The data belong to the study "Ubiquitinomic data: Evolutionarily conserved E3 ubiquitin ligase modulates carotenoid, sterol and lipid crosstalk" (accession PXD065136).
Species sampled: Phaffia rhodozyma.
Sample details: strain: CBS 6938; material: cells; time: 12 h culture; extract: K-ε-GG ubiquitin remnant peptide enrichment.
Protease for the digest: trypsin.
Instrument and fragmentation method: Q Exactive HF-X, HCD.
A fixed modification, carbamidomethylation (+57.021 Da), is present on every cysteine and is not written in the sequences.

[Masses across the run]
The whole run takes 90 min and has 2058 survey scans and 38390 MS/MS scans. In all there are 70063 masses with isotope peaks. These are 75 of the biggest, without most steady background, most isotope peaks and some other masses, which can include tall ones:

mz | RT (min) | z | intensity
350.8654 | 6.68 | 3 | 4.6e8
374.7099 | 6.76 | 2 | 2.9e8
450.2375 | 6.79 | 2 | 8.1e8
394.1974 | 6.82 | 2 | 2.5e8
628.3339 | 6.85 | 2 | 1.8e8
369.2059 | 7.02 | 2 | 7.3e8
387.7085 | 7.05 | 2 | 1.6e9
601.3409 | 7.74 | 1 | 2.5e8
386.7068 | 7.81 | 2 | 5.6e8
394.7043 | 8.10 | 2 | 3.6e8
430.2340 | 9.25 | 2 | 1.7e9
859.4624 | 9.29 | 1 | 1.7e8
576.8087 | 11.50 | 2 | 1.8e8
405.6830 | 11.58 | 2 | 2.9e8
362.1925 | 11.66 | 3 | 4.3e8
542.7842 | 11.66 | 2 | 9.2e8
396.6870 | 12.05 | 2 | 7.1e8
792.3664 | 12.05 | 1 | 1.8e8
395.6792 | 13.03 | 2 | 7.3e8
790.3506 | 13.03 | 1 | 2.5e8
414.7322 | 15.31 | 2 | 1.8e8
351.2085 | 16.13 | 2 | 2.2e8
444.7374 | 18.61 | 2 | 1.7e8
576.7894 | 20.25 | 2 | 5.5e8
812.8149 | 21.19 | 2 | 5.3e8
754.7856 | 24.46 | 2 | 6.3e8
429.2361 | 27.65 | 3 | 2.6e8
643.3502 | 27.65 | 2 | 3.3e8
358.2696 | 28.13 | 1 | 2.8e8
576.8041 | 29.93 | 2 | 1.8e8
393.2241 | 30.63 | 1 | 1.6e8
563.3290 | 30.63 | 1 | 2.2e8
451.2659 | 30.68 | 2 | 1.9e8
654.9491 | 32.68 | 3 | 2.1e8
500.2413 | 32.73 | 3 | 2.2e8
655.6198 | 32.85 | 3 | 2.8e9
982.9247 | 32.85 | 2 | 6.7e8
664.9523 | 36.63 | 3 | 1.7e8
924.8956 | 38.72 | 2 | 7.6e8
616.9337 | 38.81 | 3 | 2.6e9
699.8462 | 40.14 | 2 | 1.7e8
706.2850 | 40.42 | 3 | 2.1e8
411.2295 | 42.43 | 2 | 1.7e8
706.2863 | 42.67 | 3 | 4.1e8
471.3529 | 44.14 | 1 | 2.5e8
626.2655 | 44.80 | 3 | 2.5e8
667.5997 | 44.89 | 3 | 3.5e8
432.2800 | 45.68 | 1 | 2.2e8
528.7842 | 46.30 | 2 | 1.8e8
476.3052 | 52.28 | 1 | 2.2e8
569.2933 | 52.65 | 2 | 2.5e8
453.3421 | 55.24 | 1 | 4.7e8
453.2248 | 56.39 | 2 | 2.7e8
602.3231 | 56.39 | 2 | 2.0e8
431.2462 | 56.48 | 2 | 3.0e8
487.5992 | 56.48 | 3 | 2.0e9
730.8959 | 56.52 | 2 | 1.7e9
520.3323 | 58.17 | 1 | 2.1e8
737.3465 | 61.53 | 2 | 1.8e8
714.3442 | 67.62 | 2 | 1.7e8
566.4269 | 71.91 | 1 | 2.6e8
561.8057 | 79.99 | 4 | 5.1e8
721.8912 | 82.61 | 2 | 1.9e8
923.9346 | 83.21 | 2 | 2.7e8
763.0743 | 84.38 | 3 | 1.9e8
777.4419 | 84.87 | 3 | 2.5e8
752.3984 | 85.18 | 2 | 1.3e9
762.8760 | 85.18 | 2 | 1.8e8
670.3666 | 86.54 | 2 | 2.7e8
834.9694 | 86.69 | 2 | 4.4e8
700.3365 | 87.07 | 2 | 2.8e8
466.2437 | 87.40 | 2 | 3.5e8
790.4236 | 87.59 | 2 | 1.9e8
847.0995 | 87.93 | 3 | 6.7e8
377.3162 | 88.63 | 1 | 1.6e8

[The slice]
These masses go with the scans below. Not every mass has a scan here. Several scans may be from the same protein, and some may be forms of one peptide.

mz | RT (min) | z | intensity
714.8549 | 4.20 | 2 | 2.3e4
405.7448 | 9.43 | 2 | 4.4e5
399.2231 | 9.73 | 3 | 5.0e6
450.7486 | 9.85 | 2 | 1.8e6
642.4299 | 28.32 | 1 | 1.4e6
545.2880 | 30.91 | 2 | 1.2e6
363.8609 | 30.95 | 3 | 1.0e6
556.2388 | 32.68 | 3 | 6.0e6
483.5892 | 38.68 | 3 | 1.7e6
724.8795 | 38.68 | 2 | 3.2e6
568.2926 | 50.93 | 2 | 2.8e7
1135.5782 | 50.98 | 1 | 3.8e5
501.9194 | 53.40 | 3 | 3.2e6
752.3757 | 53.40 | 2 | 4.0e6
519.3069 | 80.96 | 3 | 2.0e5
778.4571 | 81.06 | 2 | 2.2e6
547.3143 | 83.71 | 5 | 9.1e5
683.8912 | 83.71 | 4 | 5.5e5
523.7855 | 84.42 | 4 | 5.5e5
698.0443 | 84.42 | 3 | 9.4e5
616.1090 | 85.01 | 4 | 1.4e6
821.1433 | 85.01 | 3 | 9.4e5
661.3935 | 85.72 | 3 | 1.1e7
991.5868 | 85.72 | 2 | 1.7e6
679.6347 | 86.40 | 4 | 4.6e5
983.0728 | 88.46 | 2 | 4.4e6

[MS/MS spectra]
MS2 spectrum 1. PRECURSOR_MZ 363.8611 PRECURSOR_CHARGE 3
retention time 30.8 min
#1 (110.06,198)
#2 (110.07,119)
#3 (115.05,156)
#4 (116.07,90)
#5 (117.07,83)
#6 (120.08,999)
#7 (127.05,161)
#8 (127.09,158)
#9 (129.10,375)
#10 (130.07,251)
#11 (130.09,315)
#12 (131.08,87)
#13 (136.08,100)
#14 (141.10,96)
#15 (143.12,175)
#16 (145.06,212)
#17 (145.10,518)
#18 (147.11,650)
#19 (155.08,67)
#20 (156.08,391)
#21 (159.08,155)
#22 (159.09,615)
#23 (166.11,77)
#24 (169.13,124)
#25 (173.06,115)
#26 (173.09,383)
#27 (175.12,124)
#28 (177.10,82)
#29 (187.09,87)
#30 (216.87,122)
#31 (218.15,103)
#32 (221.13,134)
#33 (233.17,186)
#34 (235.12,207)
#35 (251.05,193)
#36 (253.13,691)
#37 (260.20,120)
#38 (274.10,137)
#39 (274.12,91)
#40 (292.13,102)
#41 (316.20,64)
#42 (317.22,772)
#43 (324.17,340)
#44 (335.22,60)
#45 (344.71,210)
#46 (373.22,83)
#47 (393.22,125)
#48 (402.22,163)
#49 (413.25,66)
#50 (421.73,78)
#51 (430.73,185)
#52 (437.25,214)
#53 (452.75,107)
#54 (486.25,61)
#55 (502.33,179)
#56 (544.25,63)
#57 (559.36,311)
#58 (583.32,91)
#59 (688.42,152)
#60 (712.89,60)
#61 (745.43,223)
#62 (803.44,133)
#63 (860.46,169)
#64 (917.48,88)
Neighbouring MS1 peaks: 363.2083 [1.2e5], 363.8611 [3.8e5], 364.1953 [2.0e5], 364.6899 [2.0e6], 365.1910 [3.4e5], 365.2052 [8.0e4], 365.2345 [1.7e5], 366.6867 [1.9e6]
Ranking:
#1 ATGDWK(+114.04)GLK | 0.99
Peak identities: 129.10 [y1-H2O]; 130.09 [y1-NH3]; 145.10 [a2]; 147.11 [y1]; 155.08 [b2-H2O]; 159.09 [immonium W]; 173.09 [b2]; 260.20 [y2]; 274.10 [int TGD]; 317.22 [y3]; 373.22 [y5++]; 413.25 [int K(+114.04)GL]; 421.73 [y6-H2O++]; 430.73 [y6++]; 544.25 [int DWK(+114.04)]; 559.36 [y4]; 745.43 [y5]; 860.46 [y6]; 917.48 [y7]

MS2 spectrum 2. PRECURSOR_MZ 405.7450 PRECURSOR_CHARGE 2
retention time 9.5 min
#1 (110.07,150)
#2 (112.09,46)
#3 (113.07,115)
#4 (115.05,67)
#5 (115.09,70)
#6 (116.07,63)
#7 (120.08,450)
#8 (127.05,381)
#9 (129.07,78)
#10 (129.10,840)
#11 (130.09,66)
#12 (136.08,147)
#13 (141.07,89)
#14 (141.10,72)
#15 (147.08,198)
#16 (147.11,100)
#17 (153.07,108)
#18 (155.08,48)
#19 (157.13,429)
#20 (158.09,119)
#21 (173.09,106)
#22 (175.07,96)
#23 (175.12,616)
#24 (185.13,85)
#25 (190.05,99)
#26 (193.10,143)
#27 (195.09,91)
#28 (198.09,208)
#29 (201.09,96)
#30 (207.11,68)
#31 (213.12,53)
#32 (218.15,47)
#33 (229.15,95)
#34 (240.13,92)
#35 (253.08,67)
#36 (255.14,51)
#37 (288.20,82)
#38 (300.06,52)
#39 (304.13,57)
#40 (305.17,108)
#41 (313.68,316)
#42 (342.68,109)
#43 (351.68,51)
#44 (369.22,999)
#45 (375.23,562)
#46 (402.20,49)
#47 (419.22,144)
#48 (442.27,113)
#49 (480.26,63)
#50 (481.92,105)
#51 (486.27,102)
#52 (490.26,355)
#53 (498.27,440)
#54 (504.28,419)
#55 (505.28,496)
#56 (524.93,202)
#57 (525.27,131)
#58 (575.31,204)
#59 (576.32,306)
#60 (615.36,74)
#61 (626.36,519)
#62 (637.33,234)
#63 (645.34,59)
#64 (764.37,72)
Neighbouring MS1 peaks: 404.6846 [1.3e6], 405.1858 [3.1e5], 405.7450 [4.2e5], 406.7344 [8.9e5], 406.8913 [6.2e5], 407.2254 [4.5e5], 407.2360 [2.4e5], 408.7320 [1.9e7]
Ranking:
#1 ALKEPPR | 0.95
Peak identities: 112.09 [immonium R-NH3]; 157.13 [a2]; 158.09 [y1-NH3]; 175.12 [y1]; 185.13 [b2]; 213.12 [b4-NH3++]; 255.14 [y2-NH3]; 305.17 [y5-NH3++]; 313.68 [y5++]; 369.22 [y3]; 442.27 [b4]; 480.26 [y4-H2O]; 498.27 [y4]; 626.36 [y5]

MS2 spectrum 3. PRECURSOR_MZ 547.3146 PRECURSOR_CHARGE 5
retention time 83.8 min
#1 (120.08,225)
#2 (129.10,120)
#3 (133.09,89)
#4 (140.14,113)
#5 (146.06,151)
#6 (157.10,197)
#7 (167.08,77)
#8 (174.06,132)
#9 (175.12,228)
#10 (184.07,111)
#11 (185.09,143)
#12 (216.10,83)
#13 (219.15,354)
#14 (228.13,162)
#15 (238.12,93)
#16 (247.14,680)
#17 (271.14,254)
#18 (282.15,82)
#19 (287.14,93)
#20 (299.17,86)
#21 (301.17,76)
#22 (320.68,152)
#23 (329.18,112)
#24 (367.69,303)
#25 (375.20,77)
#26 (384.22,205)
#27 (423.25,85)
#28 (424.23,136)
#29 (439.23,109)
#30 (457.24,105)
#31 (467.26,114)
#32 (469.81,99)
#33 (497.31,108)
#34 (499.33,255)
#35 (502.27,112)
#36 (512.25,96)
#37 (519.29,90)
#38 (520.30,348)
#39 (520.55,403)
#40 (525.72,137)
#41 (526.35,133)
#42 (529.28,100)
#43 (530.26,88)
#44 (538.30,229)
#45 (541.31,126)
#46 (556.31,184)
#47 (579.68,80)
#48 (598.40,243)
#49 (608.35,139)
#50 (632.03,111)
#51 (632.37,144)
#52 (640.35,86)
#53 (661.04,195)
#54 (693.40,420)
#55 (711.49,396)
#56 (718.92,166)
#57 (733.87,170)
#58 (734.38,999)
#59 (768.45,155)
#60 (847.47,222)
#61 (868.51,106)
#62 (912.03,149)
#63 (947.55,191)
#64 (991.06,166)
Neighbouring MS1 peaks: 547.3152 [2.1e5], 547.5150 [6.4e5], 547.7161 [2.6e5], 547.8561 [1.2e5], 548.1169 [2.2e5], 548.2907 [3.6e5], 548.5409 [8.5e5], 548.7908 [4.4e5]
Ranking:
#1 QAVASVVPSASSLVIK(+114.04)ALKEPPRDR | 0.90
#2 QAVASVVPSASSLVIKALK(+114.04)EPPRDR | 0.10
The fragments leave the site open.
Peak identities, assuming the first: 175.12 [y1]; 282.15 [b3-NH3]; 299.17 [b3]; 320.68 [y5++]; 329.18 [int AVAS]; 439.23 [b5-H2O]; 457.24 [b5]; 538.30 [b6-H2O]; 541.31 [y9++]; 556.31 [b6]; 608.35 [y15+++]; 632.03 [y16+++]; 632.37 [y16+++ iso1]; 640.35 [y5]; 661.04 [y17+++]; 693.40 [y18+++]; 718.92 [y11++]; 768.45 [y12++]; 868.51 [y14++]; 912.03 [y15++]; 947.55 [y16++]; 991.06 [y17++]

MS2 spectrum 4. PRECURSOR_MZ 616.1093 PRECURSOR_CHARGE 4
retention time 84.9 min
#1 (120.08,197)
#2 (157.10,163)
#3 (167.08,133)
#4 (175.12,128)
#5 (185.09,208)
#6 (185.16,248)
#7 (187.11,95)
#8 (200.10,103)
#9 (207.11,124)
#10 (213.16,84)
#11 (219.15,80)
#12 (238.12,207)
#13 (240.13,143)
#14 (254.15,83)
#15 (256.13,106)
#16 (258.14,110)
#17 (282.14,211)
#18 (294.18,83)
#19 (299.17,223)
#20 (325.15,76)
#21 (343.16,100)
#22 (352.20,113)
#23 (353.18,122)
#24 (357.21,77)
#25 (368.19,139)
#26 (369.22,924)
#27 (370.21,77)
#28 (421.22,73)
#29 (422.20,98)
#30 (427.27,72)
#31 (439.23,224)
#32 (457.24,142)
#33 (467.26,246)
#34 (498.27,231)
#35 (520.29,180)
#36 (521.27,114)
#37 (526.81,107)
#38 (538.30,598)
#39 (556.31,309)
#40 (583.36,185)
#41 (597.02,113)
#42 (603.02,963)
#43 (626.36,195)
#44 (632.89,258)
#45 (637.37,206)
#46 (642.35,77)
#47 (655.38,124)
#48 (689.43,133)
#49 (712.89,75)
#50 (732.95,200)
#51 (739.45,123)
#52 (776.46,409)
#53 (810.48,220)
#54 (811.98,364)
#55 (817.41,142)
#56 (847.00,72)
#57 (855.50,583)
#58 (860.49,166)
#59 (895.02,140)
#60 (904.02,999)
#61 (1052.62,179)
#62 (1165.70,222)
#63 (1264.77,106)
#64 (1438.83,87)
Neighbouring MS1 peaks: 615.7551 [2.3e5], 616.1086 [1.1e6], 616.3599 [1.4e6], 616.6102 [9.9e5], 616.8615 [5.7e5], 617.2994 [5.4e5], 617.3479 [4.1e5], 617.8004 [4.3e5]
Relative to scan 3, this peptide measures about 271.13 Da lighter. Recurring here: scan 3's b3, b5, b6 and y1. Shifted by that mass, divided by the ion's charge: scan 3's y5 to 369.22 (y3 here), y11++ to 583.36 (y9++ here), y12++ to 632.89 (y10++ here), y14++ to 732.95 (y12++ here), y15++ to 776.46 (y13++ here).
Ranking:
#1 QAVASVVPSASSLVIK(+114.04)ALKEPPR | 0.99
Peak identities: 157.10 [int PS-CO]; 167.08 [int PS-H2O]; 175.12 [y1]; 185.09 [int PS]; 185.16 [int LV-CO]; 187.11 [int SV]; 200.10 [b2]; 213.16 [int LV]; 238.12 [int PSA-H2O]; 240.13 [int KE-H2O]; 256.13 [int PSA]; 258.14 [int KE]; 282.14 [b3-NH3]; 299.17 [b3]; 343.16 [int PSAS]; 352.20 [b4-H2O]; 353.18 [b4-NH3]; 357.21 [int VASV]; 369.22 [y3]; 370.21 [b4]; 427.27 [int IK(+114.04)A]; 439.23 [b5-H2O]; 457.24 [b5]; 498.27 [y4]; 526.81 [y8++]; 538.30 [b6-H2O]; 556.31 [b6]; 583.36 [y9++]; 603.02 [y16+++]; 626.36 [y5]; 632.89 [y10++]; 637.37 [b7-H2O]; 655.38 [b7]; 689.43 [y11++]; 732.95 [y12++]; 739.45 [y6]; 776.46 [y13++]; 810.48 [y7]; 811.98 [y14++]; 855.50 [y15++]; 895.02 [y16-H2O++]; 904.02 [y16++]; 1052.62 [y8]; 1165.70 [y9]; 1264.77 [y10]

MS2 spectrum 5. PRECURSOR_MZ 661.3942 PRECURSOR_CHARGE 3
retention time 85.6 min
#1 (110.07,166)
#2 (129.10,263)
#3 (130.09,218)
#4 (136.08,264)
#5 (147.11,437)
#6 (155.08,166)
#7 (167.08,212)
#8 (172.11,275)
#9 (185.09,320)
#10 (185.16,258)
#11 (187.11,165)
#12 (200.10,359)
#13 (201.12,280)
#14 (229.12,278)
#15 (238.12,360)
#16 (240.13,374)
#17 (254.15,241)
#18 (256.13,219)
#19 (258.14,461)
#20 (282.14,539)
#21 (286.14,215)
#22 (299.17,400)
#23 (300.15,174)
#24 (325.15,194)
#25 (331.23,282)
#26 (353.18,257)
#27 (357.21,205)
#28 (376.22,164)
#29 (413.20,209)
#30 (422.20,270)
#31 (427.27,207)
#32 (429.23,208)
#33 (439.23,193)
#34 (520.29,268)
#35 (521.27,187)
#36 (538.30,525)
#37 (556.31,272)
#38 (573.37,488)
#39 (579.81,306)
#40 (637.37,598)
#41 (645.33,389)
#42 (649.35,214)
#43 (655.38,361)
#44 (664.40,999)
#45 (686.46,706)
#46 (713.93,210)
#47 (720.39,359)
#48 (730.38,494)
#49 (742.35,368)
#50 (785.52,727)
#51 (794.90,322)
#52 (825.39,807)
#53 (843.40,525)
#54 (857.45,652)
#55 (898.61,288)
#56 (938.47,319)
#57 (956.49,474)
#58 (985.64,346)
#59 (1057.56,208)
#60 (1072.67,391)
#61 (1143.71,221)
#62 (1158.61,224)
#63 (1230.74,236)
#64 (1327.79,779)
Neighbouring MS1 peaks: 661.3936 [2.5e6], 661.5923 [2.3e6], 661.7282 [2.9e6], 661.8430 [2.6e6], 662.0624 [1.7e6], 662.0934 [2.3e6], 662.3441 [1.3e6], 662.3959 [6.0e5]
Relative to scan 4, the neutral mass is about 479.25 Da lighter. The peaks in common include that scan's b2, b3, b6 and b7. Shifted by that mass: that scan's y5 to 147.11 (y1 here), y7 to 331.23 (y3 here), y8 to 573.37 (y4 here), y9 to 686.46 (y5 here), y10 to 785.52 (y6 here).
Ranking:
#1 QAVASVVPSASSLVIK(+114.04)ALK | 0.99
Peak identities: 129.10 [y1-H2O]; 130.09 [y1-NH3]; 147.11 [y1]; 167.08 [int PS-H2O]; 172.11 [a2]; 185.09 [int PS]; 187.11 [int SV]; 200.10 [b2]; 201.12 [int SL]; 238.12 [int PSA-H2O]; 240.13 [int VAS-H2O]; 256.13 [int PSA]; 258.14 [int VAS]; 282.14 [b3-NH3]; 299.17 [b3]; 331.23 [y3]; 353.18 [b4-NH3]; 357.21 [int VASV]; 427.27 [int IK(+114.04)A]; 439.23 [b5-H2O]; 538.30 [b6-H2O]; 556.31 [b6]; 573.37 [y4]; 637.37 [b7-H2O]; 655.38 [b7]; 664.40 [y12++]; 686.46 [y5]; 713.93 [y13++]; 785.52 [y6]; 898.61 [y7]; 985.64 [y8]; 1072.67 [y9]; 1143.71 [y10]; 1230.74 [y11]; 1327.79 [y12]

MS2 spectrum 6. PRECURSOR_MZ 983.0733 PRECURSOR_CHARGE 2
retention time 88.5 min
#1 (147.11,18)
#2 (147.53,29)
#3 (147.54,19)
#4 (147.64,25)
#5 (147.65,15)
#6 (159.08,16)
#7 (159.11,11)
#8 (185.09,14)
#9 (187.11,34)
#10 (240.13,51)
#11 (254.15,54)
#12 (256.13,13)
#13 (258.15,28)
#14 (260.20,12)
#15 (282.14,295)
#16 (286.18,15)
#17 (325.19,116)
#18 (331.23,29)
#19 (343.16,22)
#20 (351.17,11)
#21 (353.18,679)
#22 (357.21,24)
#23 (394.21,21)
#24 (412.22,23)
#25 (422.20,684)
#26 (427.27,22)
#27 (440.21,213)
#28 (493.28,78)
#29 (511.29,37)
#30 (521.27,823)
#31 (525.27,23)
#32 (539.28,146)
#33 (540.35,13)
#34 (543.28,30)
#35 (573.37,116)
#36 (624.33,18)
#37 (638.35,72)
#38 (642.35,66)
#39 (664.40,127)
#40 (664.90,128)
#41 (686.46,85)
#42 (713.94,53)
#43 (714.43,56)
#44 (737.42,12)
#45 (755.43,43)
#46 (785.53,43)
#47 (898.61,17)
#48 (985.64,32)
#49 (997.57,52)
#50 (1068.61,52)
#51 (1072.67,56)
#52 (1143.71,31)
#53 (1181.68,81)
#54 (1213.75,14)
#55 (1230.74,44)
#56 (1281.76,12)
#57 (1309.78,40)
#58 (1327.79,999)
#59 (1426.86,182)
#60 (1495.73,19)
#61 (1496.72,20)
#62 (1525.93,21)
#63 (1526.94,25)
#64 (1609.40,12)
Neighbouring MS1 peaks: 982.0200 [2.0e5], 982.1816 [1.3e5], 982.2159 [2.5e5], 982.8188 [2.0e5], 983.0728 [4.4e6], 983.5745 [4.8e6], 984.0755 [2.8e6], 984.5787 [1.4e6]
Compared with scan 5, this peptide measures about 17.03 Da lighter. Recurring here: that scan's y7, y8, y9, y10, y11, y12, y12++ and y13++. Moved by the same mass: that scan's b3 to 282.14, b6 to 539.28, b7 to 638.35.
Ranking:
#1 (-17.03)-QAVASVVPSASSLVIK(+114.04)ALK | 0.99
Peak identities: 147.11 [y1]; 159.08 [int AS]; 159.11 [int SV-CO]; 185.09 [int PS]; 187.11 [int SV]; 240.13 [int VAS-H2O]; 254.15 [a3]; 256.13 [int PSA]; 258.15 [int VAS]; 260.20 [y2]; 282.14 [b3]; 286.18 [int SVV]; 325.19 [a4]; 331.23 [y3]; 343.16 [int PSAS]; 353.18 [b4]; 357.21 [int VASV]; 412.22 [a5]; 422.20 [b5-H2O]; 427.27 [int IK(+114.04)A]; 440.21 [b5]; 511.29 [a6]; 521.27 [b6-H2O]; 539.28 [b6]; 540.35 [int IK(+114.04)AL]; 543.28 [int PSASSL]; 573.37 [y4]; 638.35 [b7]; 664.40 [y12++]; 664.90 [y12++ iso1]; 686.46 [y5]; 713.94 [y13++]; 714.43 [y13++ iso1]; 785.53 [y6]; 898.61 [y7]; 985.64 [y8]; 1072.67 [y9]; 1143.71 [y10]; 1230.74 [y11]; 1309.78 [y12-H2O]; 1327.79 [y12]; 1426.86 [y13]; 1525.93 [y14]; 1526.94 [y14 iso1]

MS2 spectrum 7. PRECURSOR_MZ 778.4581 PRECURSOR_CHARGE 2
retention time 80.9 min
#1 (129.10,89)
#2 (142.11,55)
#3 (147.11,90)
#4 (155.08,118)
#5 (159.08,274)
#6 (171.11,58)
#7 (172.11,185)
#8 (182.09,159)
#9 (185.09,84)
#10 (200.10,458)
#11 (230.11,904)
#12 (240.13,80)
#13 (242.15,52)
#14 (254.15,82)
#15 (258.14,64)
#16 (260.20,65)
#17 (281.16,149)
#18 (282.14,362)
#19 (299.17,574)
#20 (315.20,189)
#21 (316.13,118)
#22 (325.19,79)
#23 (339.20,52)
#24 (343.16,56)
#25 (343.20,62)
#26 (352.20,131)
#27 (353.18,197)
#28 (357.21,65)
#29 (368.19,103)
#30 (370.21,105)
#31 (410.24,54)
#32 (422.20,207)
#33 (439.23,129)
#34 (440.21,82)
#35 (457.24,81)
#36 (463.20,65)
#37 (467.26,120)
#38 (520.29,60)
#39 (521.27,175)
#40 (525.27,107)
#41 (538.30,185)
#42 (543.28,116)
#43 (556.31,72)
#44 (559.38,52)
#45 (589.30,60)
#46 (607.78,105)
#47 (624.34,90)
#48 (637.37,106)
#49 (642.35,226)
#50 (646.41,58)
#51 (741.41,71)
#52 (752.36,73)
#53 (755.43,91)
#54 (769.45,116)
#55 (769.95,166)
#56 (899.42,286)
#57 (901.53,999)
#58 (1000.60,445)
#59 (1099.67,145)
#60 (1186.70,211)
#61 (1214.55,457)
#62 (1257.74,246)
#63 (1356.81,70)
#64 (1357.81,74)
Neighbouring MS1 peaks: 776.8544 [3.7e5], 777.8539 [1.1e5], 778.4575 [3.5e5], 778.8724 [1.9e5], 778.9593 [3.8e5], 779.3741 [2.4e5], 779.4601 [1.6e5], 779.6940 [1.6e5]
Relative to scan 5, the neutral mass is about 426.26 Da lighter. Shared peaks include scan 5's b2, b3, b6 and y1. Moved by the same mass: scan 5's y5 to 260.20 (y2 here), y8 to 559.38 (y5 here), y9 to 646.41 (y6 here), y12 to 901.53 (y9 here).
Ranking:
#1 QAVASVVPSASSLVIK | 0.99
Peak identities: 129.10 [y1-H2O]; 147.11 [y1]; 159.08 [int AS]; 171.11 [int AV]; 172.11 [a2]; 182.09 [b2-H2O]; 185.09 [int PS]; 200.10 [b2]; 240.13 [int VAS-H2O]; 242.15 [int AVA]; 258.14 [int VAS]; 260.20 [y2]; 281.16 [b3-H2O]; 282.14 [b3-NH3]; 299.17 [b3]; 343.16 [int PSAS]; 352.20 [b4-H2O]; 353.18 [b4-NH3]; 357.21 [int VASV]; 370.21 [b4]; 439.23 [b5-H2O]; 440.21 [b5-NH3]; 457.24 [b5]; 538.30 [b6-H2O]; 543.28 [int PSASSL]; 556.31 [b6]; 559.38 [y5]; 637.37 [b7-H2O]; 646.41 [y6]; 769.45 [prec-H2O++]; 769.95 [prec-H2O++ iso1]; 901.53 [y9]; 1000.60 [y10]; 1099.67 [y11]; 1186.70 [y12]; 1257.74 [y13]; 1356.81 [y14]; 1357.81 [y14 iso1]

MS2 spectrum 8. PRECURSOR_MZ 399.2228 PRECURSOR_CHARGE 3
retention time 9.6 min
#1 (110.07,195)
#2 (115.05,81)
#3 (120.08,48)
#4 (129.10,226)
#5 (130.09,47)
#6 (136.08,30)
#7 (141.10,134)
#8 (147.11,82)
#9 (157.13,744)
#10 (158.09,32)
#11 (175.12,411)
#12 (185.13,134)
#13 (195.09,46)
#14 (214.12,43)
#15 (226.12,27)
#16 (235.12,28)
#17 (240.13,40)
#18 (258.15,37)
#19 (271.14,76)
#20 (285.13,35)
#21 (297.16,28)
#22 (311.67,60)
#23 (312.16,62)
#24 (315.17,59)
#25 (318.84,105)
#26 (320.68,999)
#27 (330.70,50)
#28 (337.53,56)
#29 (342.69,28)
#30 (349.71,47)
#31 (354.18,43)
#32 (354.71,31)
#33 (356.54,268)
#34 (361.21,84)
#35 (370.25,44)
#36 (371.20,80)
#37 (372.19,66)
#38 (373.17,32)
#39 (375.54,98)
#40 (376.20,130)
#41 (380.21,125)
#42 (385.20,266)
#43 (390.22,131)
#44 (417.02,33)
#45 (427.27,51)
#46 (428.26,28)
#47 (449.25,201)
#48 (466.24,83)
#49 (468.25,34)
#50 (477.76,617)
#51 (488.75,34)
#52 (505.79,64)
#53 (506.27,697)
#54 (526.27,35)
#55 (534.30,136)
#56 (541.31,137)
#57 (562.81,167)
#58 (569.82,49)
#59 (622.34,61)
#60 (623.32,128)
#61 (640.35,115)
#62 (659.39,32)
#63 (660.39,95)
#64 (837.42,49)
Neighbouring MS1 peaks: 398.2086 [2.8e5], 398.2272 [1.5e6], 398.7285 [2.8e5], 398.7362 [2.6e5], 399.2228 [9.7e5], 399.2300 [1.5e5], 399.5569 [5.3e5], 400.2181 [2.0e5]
Against scan 3, this peptide measures about 1536.89 Da lighter. The peaks in common include scan 3's y1, y5 and y5++.
Ranking:
#1 ALK(+114.04)EPPRDR | 0.99
Peak identities: 157.13 [a2]; 158.09 [y1-NH3]; 175.12 [y1]; 185.13 [b2]; 311.67 [y5-H2O++]; 312.16 [y5-NH3++]; 320.68 [y5++]; 354.18 [int K(+114.04)E-H2O]; 372.19 [int K(+114.04)E]; 375.54 [y8+++]; 376.20 [y6-H2O++]; 385.20 [y6++]; 427.27 [b3]; 466.24 [int PPRD]; 506.27 [y7++]; 526.27 [y4-NH3]; 562.81 [y8++]; 622.34 [y5-H2O]; 623.32 [y5-NH3]; 640.35 [y5]

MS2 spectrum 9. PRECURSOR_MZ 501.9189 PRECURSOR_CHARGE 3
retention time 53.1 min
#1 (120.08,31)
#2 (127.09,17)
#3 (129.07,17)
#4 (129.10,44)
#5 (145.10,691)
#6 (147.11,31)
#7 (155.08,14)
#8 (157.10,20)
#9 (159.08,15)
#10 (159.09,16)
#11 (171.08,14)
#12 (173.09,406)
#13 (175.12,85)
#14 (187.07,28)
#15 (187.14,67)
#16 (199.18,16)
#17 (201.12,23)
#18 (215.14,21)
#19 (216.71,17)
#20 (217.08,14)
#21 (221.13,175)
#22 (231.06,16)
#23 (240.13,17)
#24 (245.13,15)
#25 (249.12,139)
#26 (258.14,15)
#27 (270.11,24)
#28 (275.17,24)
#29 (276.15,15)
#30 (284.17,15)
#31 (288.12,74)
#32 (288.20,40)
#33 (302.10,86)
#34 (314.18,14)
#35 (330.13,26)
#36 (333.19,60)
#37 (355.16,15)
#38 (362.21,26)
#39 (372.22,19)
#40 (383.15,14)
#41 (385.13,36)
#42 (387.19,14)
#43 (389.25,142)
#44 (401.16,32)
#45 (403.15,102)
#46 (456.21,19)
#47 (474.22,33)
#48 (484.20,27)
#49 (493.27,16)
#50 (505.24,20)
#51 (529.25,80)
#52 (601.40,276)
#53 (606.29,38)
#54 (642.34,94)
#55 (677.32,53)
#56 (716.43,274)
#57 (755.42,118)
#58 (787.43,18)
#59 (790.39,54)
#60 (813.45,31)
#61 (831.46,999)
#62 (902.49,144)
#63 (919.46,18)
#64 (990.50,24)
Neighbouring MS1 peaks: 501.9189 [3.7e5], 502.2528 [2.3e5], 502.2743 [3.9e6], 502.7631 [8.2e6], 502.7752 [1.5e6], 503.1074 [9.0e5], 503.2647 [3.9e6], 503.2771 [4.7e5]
Ranking:
#1 VGEDIAK(+114.04)ATGDWK | 0.90
Peak identities: 129.10 [a2]; 147.11 [y1]; 157.10 [b2]; 159.09 [immonium W]; 258.14 [a3]; 333.19 [y2]; 383.15 [b4-H2O]; 401.16 [b4]; 505.24 [y4]; 606.29 [y5]; 677.32 [y6]; 919.46 [y7]; 990.50 [y8]
Likely also present: TADDVLTIR (2+, m/z 502.27): 173.09 [b2]; 175.12 [y1]; 288.12 [b3]; 288.20 [y2]; 389.25 [y3]; 403.15 [b4]; 601.40 [y5]; 716.43 [y6]; 831.46 [y7]; 902.49 [y8]

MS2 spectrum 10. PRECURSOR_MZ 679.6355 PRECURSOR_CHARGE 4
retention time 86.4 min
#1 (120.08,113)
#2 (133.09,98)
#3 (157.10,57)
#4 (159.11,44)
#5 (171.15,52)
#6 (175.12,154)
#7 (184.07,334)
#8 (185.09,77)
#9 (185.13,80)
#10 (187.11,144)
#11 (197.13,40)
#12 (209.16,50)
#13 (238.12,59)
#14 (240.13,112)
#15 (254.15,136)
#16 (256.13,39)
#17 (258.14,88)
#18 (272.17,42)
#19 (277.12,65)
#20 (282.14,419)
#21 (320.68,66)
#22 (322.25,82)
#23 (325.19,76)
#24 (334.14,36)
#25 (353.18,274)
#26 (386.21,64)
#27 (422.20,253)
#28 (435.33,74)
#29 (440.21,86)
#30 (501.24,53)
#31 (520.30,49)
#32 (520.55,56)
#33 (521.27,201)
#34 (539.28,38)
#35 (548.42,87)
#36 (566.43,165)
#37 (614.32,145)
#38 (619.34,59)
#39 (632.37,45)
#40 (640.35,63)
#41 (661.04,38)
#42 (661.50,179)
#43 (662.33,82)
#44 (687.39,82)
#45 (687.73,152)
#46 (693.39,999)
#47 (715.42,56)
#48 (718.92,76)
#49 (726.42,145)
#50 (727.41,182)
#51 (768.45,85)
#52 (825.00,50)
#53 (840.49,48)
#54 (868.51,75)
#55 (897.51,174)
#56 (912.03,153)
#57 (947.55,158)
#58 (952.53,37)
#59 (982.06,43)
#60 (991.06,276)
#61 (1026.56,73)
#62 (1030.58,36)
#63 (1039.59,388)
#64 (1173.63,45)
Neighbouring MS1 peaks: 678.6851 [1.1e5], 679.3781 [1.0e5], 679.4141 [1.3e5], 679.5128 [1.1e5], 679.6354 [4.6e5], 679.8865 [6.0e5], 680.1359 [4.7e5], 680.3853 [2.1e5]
Ranking:
#1 (-17.03)-QAVASVVPSASSLVIKALK(+114.04)EPPRDR | 0.50
#2 (-17.03)-QAVASVVPSASSLVIK(+114.04)ALKEPPRDR | 0.50
The fragments leave the site open.
Peak identities, assuming the first: 157.10 [int PS-CO]; 159.11 [int SV-CO]; 175.12 [y1]; 185.09 [int PS]; 185.13 [int AL]; 187.11 [int SV]; 197.13 [int VP]; 238.12 [int PSA-H2O]; 240.13 [int VAS-H2O]; 254.15 [a3]; 256.13 [int PSA]; 258.14 [int VAS]; 282.14 [b3]; 320.68 [y5++]; 325.19 [a4]; 353.18 [b4]; 422.20 [b5-H2O]; 440.21 [b5]; 521.27 [b6-H2O]; 539.28 [b6]; 640.35 [y5]; 661.04 [y17+++]; 693.39 [y18+++]; 718.92 [y11++]; 726.42 [y19+++]; 768.45 [y12++]; 825.00 [y13++]; 868.51 [y14++]; 912.03 [y15++]; 947.55 [y16++]; 982.06 [y17-H2O++]; 991.06 [y17++]; 1030.58 [y18-H2O++]; 1039.59 [y18++]

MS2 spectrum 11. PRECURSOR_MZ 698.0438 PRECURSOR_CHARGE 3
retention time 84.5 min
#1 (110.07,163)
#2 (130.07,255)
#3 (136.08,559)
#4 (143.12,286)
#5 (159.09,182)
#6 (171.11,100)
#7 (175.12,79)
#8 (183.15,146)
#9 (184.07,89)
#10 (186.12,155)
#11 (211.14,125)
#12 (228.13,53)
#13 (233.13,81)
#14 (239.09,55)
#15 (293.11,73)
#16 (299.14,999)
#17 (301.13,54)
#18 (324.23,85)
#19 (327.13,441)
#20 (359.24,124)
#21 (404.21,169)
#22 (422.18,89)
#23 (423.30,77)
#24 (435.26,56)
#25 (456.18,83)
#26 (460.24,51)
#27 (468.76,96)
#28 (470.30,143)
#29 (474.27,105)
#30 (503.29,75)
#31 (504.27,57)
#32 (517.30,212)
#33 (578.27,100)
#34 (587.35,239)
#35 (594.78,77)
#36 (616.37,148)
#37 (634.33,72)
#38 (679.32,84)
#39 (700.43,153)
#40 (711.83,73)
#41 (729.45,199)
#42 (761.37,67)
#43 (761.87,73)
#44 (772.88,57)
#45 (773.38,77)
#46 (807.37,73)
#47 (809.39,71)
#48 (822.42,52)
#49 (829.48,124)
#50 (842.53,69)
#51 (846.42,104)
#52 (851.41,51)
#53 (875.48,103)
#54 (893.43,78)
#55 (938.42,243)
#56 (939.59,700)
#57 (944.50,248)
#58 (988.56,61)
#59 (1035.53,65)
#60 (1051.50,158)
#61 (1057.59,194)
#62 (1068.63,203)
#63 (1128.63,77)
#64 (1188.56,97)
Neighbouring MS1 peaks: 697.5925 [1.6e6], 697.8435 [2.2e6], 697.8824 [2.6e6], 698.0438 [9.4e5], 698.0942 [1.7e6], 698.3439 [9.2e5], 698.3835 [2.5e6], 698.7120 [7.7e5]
Ranking:
#1 NVK(+114.04)HSGNIALDEIIDIAR | 0.99
Peak identities: 110.07 [immonium H]; 175.12 [y1]; 186.12 [a2]; 359.24 [y3]; 474.27 [y4]; 587.35 [y5]; 700.43 [y6]; 829.48 [y7]; 851.41 [b7]; 944.50 [y8]; 1035.53 [b9]; 1057.59 [y9]; 1128.63 [y10]
Likely also present: GLGASHQTGWTGLVAYHIMQTGVSCR (4+, m/z 697.59): 171.11 [b2]; 228.13 [b3]; 422.18 [y3]; 578.27 [y5]; 679.32 [y6]; 807.37 [y7]; 809.39 [b9]; 938.42 [y8]; 1051.50 [y9]; 1188.56 [y10]

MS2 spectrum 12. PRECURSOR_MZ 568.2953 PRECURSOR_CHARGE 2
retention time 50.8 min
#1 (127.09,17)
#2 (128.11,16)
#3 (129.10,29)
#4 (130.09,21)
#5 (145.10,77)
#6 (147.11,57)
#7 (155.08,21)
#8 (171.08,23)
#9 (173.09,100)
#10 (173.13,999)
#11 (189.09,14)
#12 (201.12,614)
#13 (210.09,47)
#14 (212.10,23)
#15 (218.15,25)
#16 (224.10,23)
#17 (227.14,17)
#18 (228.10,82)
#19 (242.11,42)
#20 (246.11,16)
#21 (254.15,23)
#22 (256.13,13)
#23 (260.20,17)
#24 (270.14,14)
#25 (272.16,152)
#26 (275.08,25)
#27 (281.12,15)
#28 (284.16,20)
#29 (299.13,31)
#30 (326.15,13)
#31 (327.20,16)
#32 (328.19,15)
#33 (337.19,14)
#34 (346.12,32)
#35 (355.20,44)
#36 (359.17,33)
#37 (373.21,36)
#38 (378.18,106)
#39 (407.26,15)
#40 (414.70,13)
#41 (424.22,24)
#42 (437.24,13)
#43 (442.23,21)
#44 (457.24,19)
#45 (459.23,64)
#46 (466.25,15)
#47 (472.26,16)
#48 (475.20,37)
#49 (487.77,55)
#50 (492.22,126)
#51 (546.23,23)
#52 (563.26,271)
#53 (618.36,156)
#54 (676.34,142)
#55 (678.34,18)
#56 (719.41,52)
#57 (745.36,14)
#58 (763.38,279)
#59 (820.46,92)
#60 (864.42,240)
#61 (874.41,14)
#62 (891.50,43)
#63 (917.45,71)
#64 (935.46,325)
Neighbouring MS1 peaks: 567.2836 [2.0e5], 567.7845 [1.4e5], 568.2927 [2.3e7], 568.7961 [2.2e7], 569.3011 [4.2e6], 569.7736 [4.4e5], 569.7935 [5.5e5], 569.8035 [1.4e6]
Ranking:
#1 SLATSLANCAK | 0.99
Peak identities: 129.10 [y1-H2O]; 130.09 [y1-NH3]; 145.10 [int AT-CO]; 147.11 [y1]; 155.08 [int AT-H2O]; 171.08 [int TS-H2O]; 173.09 [int AT]; 173.13 [a2]; 189.09 [int TS]; 201.12 [b2]; 218.15 [y2]; 254.15 [b3-H2O]; 272.16 [b3]; 275.08 [int NC]; 346.12 [int ANC]; 355.20 [b4-H2O]; 373.21 [b4]; 378.18 [y3]; 442.23 [b5-H2O]; 459.23 [y9-H2O++]; 475.20 [y4-NH3]; 492.22 [y4]; 546.23 [y5-NH3]; 563.26 [y5]; 676.34 [y6]; 745.36 [y7-H2O]; 763.38 [y7]; 864.42 [y8]; 917.45 [y9-H2O]; 935.46 [y9]

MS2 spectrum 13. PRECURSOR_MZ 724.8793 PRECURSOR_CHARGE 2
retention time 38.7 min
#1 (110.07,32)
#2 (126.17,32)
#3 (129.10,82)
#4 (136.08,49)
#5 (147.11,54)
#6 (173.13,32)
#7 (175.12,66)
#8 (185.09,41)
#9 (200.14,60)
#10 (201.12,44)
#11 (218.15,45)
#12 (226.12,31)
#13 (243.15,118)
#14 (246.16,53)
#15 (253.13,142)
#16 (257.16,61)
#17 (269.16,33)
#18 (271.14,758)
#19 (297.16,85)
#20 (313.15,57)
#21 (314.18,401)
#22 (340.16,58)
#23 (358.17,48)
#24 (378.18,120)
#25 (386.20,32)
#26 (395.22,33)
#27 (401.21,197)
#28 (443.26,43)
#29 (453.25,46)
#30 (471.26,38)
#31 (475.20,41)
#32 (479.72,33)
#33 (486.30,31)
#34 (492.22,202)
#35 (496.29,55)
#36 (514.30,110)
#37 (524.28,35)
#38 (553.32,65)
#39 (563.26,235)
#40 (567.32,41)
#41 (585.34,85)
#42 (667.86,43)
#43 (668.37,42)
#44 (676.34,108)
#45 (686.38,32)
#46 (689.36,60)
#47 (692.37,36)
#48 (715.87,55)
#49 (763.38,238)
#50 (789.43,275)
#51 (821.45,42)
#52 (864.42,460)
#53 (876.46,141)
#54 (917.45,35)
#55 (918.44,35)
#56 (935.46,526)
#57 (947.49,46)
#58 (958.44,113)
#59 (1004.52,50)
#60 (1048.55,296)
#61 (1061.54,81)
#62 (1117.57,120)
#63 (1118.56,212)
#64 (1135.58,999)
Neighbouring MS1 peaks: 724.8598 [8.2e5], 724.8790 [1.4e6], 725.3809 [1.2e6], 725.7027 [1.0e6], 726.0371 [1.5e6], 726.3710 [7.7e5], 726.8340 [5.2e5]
Against scan 12, the neutral mass is about 313.17 Da heavier. The peaks in common include scan 12's y2, y3, y4, y5, y6, y7, y8 and y9. Shifted by that mass: that scan's b2 to 514.30 (b4 here), b3 to 585.34 (b5 here), b4 to 686.38 (b6 here).
Ranking:
#1 AK(+114.04)SLATSLANCAK | 0.99
Peak identities: 129.10 [y1-H2O]; 147.11 [y1]; 200.14 [y2-H2O]; 201.12 [y2-NH3]; 218.15 [y2]; 297.16 [b2-NH3]; 314.18 [b2]; 378.18 [y3]; 386.20 [int SLAN]; 401.21 [b3]; 443.26 [int K(+114.04)SL]; 475.20 [y4-NH3]; 486.30 [a4]; 492.22 [y4]; 496.29 [b4-H2O]; 514.30 [b4]; 563.26 [y5]; 567.32 [b5-H2O]; 585.34 [b5]; 668.37 [b6-H2O]; 676.34 [y6]; 686.38 [b6]; 689.36 [y12++]; 715.87 [prec-H2O++]; 763.38 [y7]; 864.42 [y8]; 917.45 [y9-H2O]; 918.44 [y9-NH3]; 935.46 [y9]; 1048.55 [y10]; 1117.57 [y11-H2O]; 1118.56 [y11-NH3]; 1135.58 [y11]

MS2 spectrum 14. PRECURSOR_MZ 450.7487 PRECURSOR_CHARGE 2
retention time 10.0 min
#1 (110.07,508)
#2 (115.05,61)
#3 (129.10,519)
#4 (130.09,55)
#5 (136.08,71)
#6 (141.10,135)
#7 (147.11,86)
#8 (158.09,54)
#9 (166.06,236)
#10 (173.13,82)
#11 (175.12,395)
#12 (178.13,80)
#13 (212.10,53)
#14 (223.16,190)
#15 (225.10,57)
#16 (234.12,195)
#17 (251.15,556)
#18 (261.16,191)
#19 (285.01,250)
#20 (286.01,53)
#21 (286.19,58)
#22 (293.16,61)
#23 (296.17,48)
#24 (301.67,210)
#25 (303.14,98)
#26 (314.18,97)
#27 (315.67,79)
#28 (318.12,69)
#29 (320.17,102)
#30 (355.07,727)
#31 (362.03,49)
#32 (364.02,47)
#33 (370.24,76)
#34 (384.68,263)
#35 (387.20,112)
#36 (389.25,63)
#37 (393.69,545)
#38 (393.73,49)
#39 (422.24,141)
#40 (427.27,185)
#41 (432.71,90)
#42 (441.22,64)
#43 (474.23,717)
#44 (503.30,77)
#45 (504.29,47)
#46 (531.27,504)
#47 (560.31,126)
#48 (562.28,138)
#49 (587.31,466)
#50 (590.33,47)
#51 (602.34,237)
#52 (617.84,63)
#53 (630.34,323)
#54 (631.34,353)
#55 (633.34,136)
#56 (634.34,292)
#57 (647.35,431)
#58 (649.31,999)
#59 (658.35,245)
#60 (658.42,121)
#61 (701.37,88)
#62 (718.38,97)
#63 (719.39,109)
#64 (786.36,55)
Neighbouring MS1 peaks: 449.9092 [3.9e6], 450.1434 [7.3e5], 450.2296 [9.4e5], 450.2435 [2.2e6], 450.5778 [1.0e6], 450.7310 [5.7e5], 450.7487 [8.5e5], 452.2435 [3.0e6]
Ranking:
#1 K(+114.04)ALPSDR | 0.98
Peak identities: 158.09 [y1-NH3]; 175.12 [y1]; 286.19 [a2]; 314.18 [b2]; 427.27 [b3]; 474.23 [y4]; 587.31 [y5]; 658.35 [y6]

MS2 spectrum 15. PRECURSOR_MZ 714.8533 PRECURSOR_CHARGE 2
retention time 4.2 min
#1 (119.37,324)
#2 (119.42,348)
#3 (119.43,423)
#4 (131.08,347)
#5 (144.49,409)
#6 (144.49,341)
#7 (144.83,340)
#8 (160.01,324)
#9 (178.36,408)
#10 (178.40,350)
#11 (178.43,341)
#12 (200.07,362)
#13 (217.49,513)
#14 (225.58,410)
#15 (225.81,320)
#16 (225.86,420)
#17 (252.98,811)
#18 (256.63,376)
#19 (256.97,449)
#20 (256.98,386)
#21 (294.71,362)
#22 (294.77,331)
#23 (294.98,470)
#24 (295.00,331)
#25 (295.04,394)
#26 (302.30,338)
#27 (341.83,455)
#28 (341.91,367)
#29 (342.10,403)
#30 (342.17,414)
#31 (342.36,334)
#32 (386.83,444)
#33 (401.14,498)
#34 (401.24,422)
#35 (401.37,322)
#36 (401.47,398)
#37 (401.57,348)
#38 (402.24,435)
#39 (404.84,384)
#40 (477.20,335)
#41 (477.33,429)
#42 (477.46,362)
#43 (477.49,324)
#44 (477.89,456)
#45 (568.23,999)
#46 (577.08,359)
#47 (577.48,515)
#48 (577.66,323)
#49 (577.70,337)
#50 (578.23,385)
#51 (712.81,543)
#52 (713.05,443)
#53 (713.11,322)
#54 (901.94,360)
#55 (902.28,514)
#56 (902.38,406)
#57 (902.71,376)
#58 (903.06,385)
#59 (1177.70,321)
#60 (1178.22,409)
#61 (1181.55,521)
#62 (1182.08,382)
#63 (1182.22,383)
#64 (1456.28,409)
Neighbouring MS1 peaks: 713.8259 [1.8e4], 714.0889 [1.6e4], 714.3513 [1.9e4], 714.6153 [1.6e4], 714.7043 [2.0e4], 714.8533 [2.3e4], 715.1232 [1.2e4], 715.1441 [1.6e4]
Ranking: no confident match

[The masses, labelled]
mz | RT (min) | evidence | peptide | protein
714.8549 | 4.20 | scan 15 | unknown | -
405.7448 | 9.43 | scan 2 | ALKEPPR | 60s ribosomal protein l12 (A0A0F7SSN8)
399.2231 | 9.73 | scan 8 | ALK(+114.04)EPPRDR | 60s ribosomal protein l12 (A0A0F7SSN8)
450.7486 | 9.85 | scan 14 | K(+114.04)ALPSDR | 60s ribosomal protein L34 (A0A0F7SXS2)
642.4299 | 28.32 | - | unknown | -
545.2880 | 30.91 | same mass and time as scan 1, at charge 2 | ATGDWK(+114.04)GLK | 60s ribosomal protein l12 (A0A0F7SSN8)
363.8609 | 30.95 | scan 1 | ATGDWK(+114.04)GLK | 60s ribosomal protein l12 (A0A0F7SSN8)
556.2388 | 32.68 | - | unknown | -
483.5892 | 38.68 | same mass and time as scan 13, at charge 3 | AK(+114.04)SLATSLANCAK | 60s ribosomal protein l12 (A0A0F7SSN8)
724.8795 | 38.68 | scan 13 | AK(+114.04)SLATSLANCAK | 60s ribosomal protein l12 (A0A0F7SSN8)
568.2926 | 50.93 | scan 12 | SLATSLANCAK | 60s ribosomal protein l12 (A0A0F7SSN8)
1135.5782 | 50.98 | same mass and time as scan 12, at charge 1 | SLATSLANCAK | 60s ribosomal protein l12 (A0A0F7SSN8)
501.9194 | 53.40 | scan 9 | VGEDIAK(+114.04)ATGDWK | 60s ribosomal protein l12 (A0A0F7SSN8)
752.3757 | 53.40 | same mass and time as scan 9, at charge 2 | VGEDIAK(+114.04)ATGDWK | 60s ribosomal protein l12 (A0A0F7SSN8)
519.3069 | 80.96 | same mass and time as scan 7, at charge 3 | QAVASVVPSASSLVIK | 60s ribosomal protein l12 (A0A0F7SSN8)
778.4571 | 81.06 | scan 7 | QAVASVVPSASSLVIK | 60s ribosomal protein l12 (A0A0F7SSN8)
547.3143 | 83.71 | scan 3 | QAVASVVPSASSLVIK(+114.04)ALKEPPRDR (site uncertain) | 60s ribosomal protein l12 (A0A0F7SSN8)
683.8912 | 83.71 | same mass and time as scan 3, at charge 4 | QAVASVVPSASSLVIK(+114.04)ALKEPPRDR (site uncertain) | 60s ribosomal protein l12 (A0A0F7SSN8)
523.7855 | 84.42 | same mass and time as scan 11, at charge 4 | NVK(+114.04)HSGNIALDEIIDIAR | 60s ribosomal protein l12 (A0A0F7SSN8)
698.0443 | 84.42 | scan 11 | NVK(+114.04)HSGNIALDEIIDIAR | 60s ribosomal protein l12 (A0A0F7SSN8)
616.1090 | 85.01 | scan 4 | QAVASVVPSASSLVIK(+114.04)ALKEPPR | 60s ribosomal protein l12 (A0A0F7SSN8)
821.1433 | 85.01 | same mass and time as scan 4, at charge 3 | QAVASVVPSASSLVIK(+114.04)ALKEPPR | 60s ribosomal protein l12 (A0A0F7SSN8)
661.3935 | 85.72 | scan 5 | QAVASVVPSASSLVIK(+114.04)ALK | 60s ribosomal protein l12 (A0A0F7SSN8)
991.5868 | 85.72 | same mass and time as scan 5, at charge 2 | QAVASVVPSASSLVIK(+114.04)ALK | 60s ribosomal protein l12 (A0A0F7SSN8)
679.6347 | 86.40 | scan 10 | (-17.03)-QAVASVVPSASSLVIKALK(+114.04)EPPRDR (site uncertain) | 60s ribosomal protein l12 (A0A0F7SSN8)
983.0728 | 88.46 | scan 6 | (-17.03)-QAVASVVPSASSLVIK(+114.04)ALK | 60s ribosomal protein l12 (A0A0F7SSN8)

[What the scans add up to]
- Scans 1, 2, 3, 4, 5, 6, 7, 8, 9, 10, 11, 12 and 13: 11 peptides of 60s ribosomal protein l12 (A0A0F7SSN8, Phaffia rhodozyma). These scans cover residues 42-57, 68-92, 97-114 and 118-130 of its 165 residues.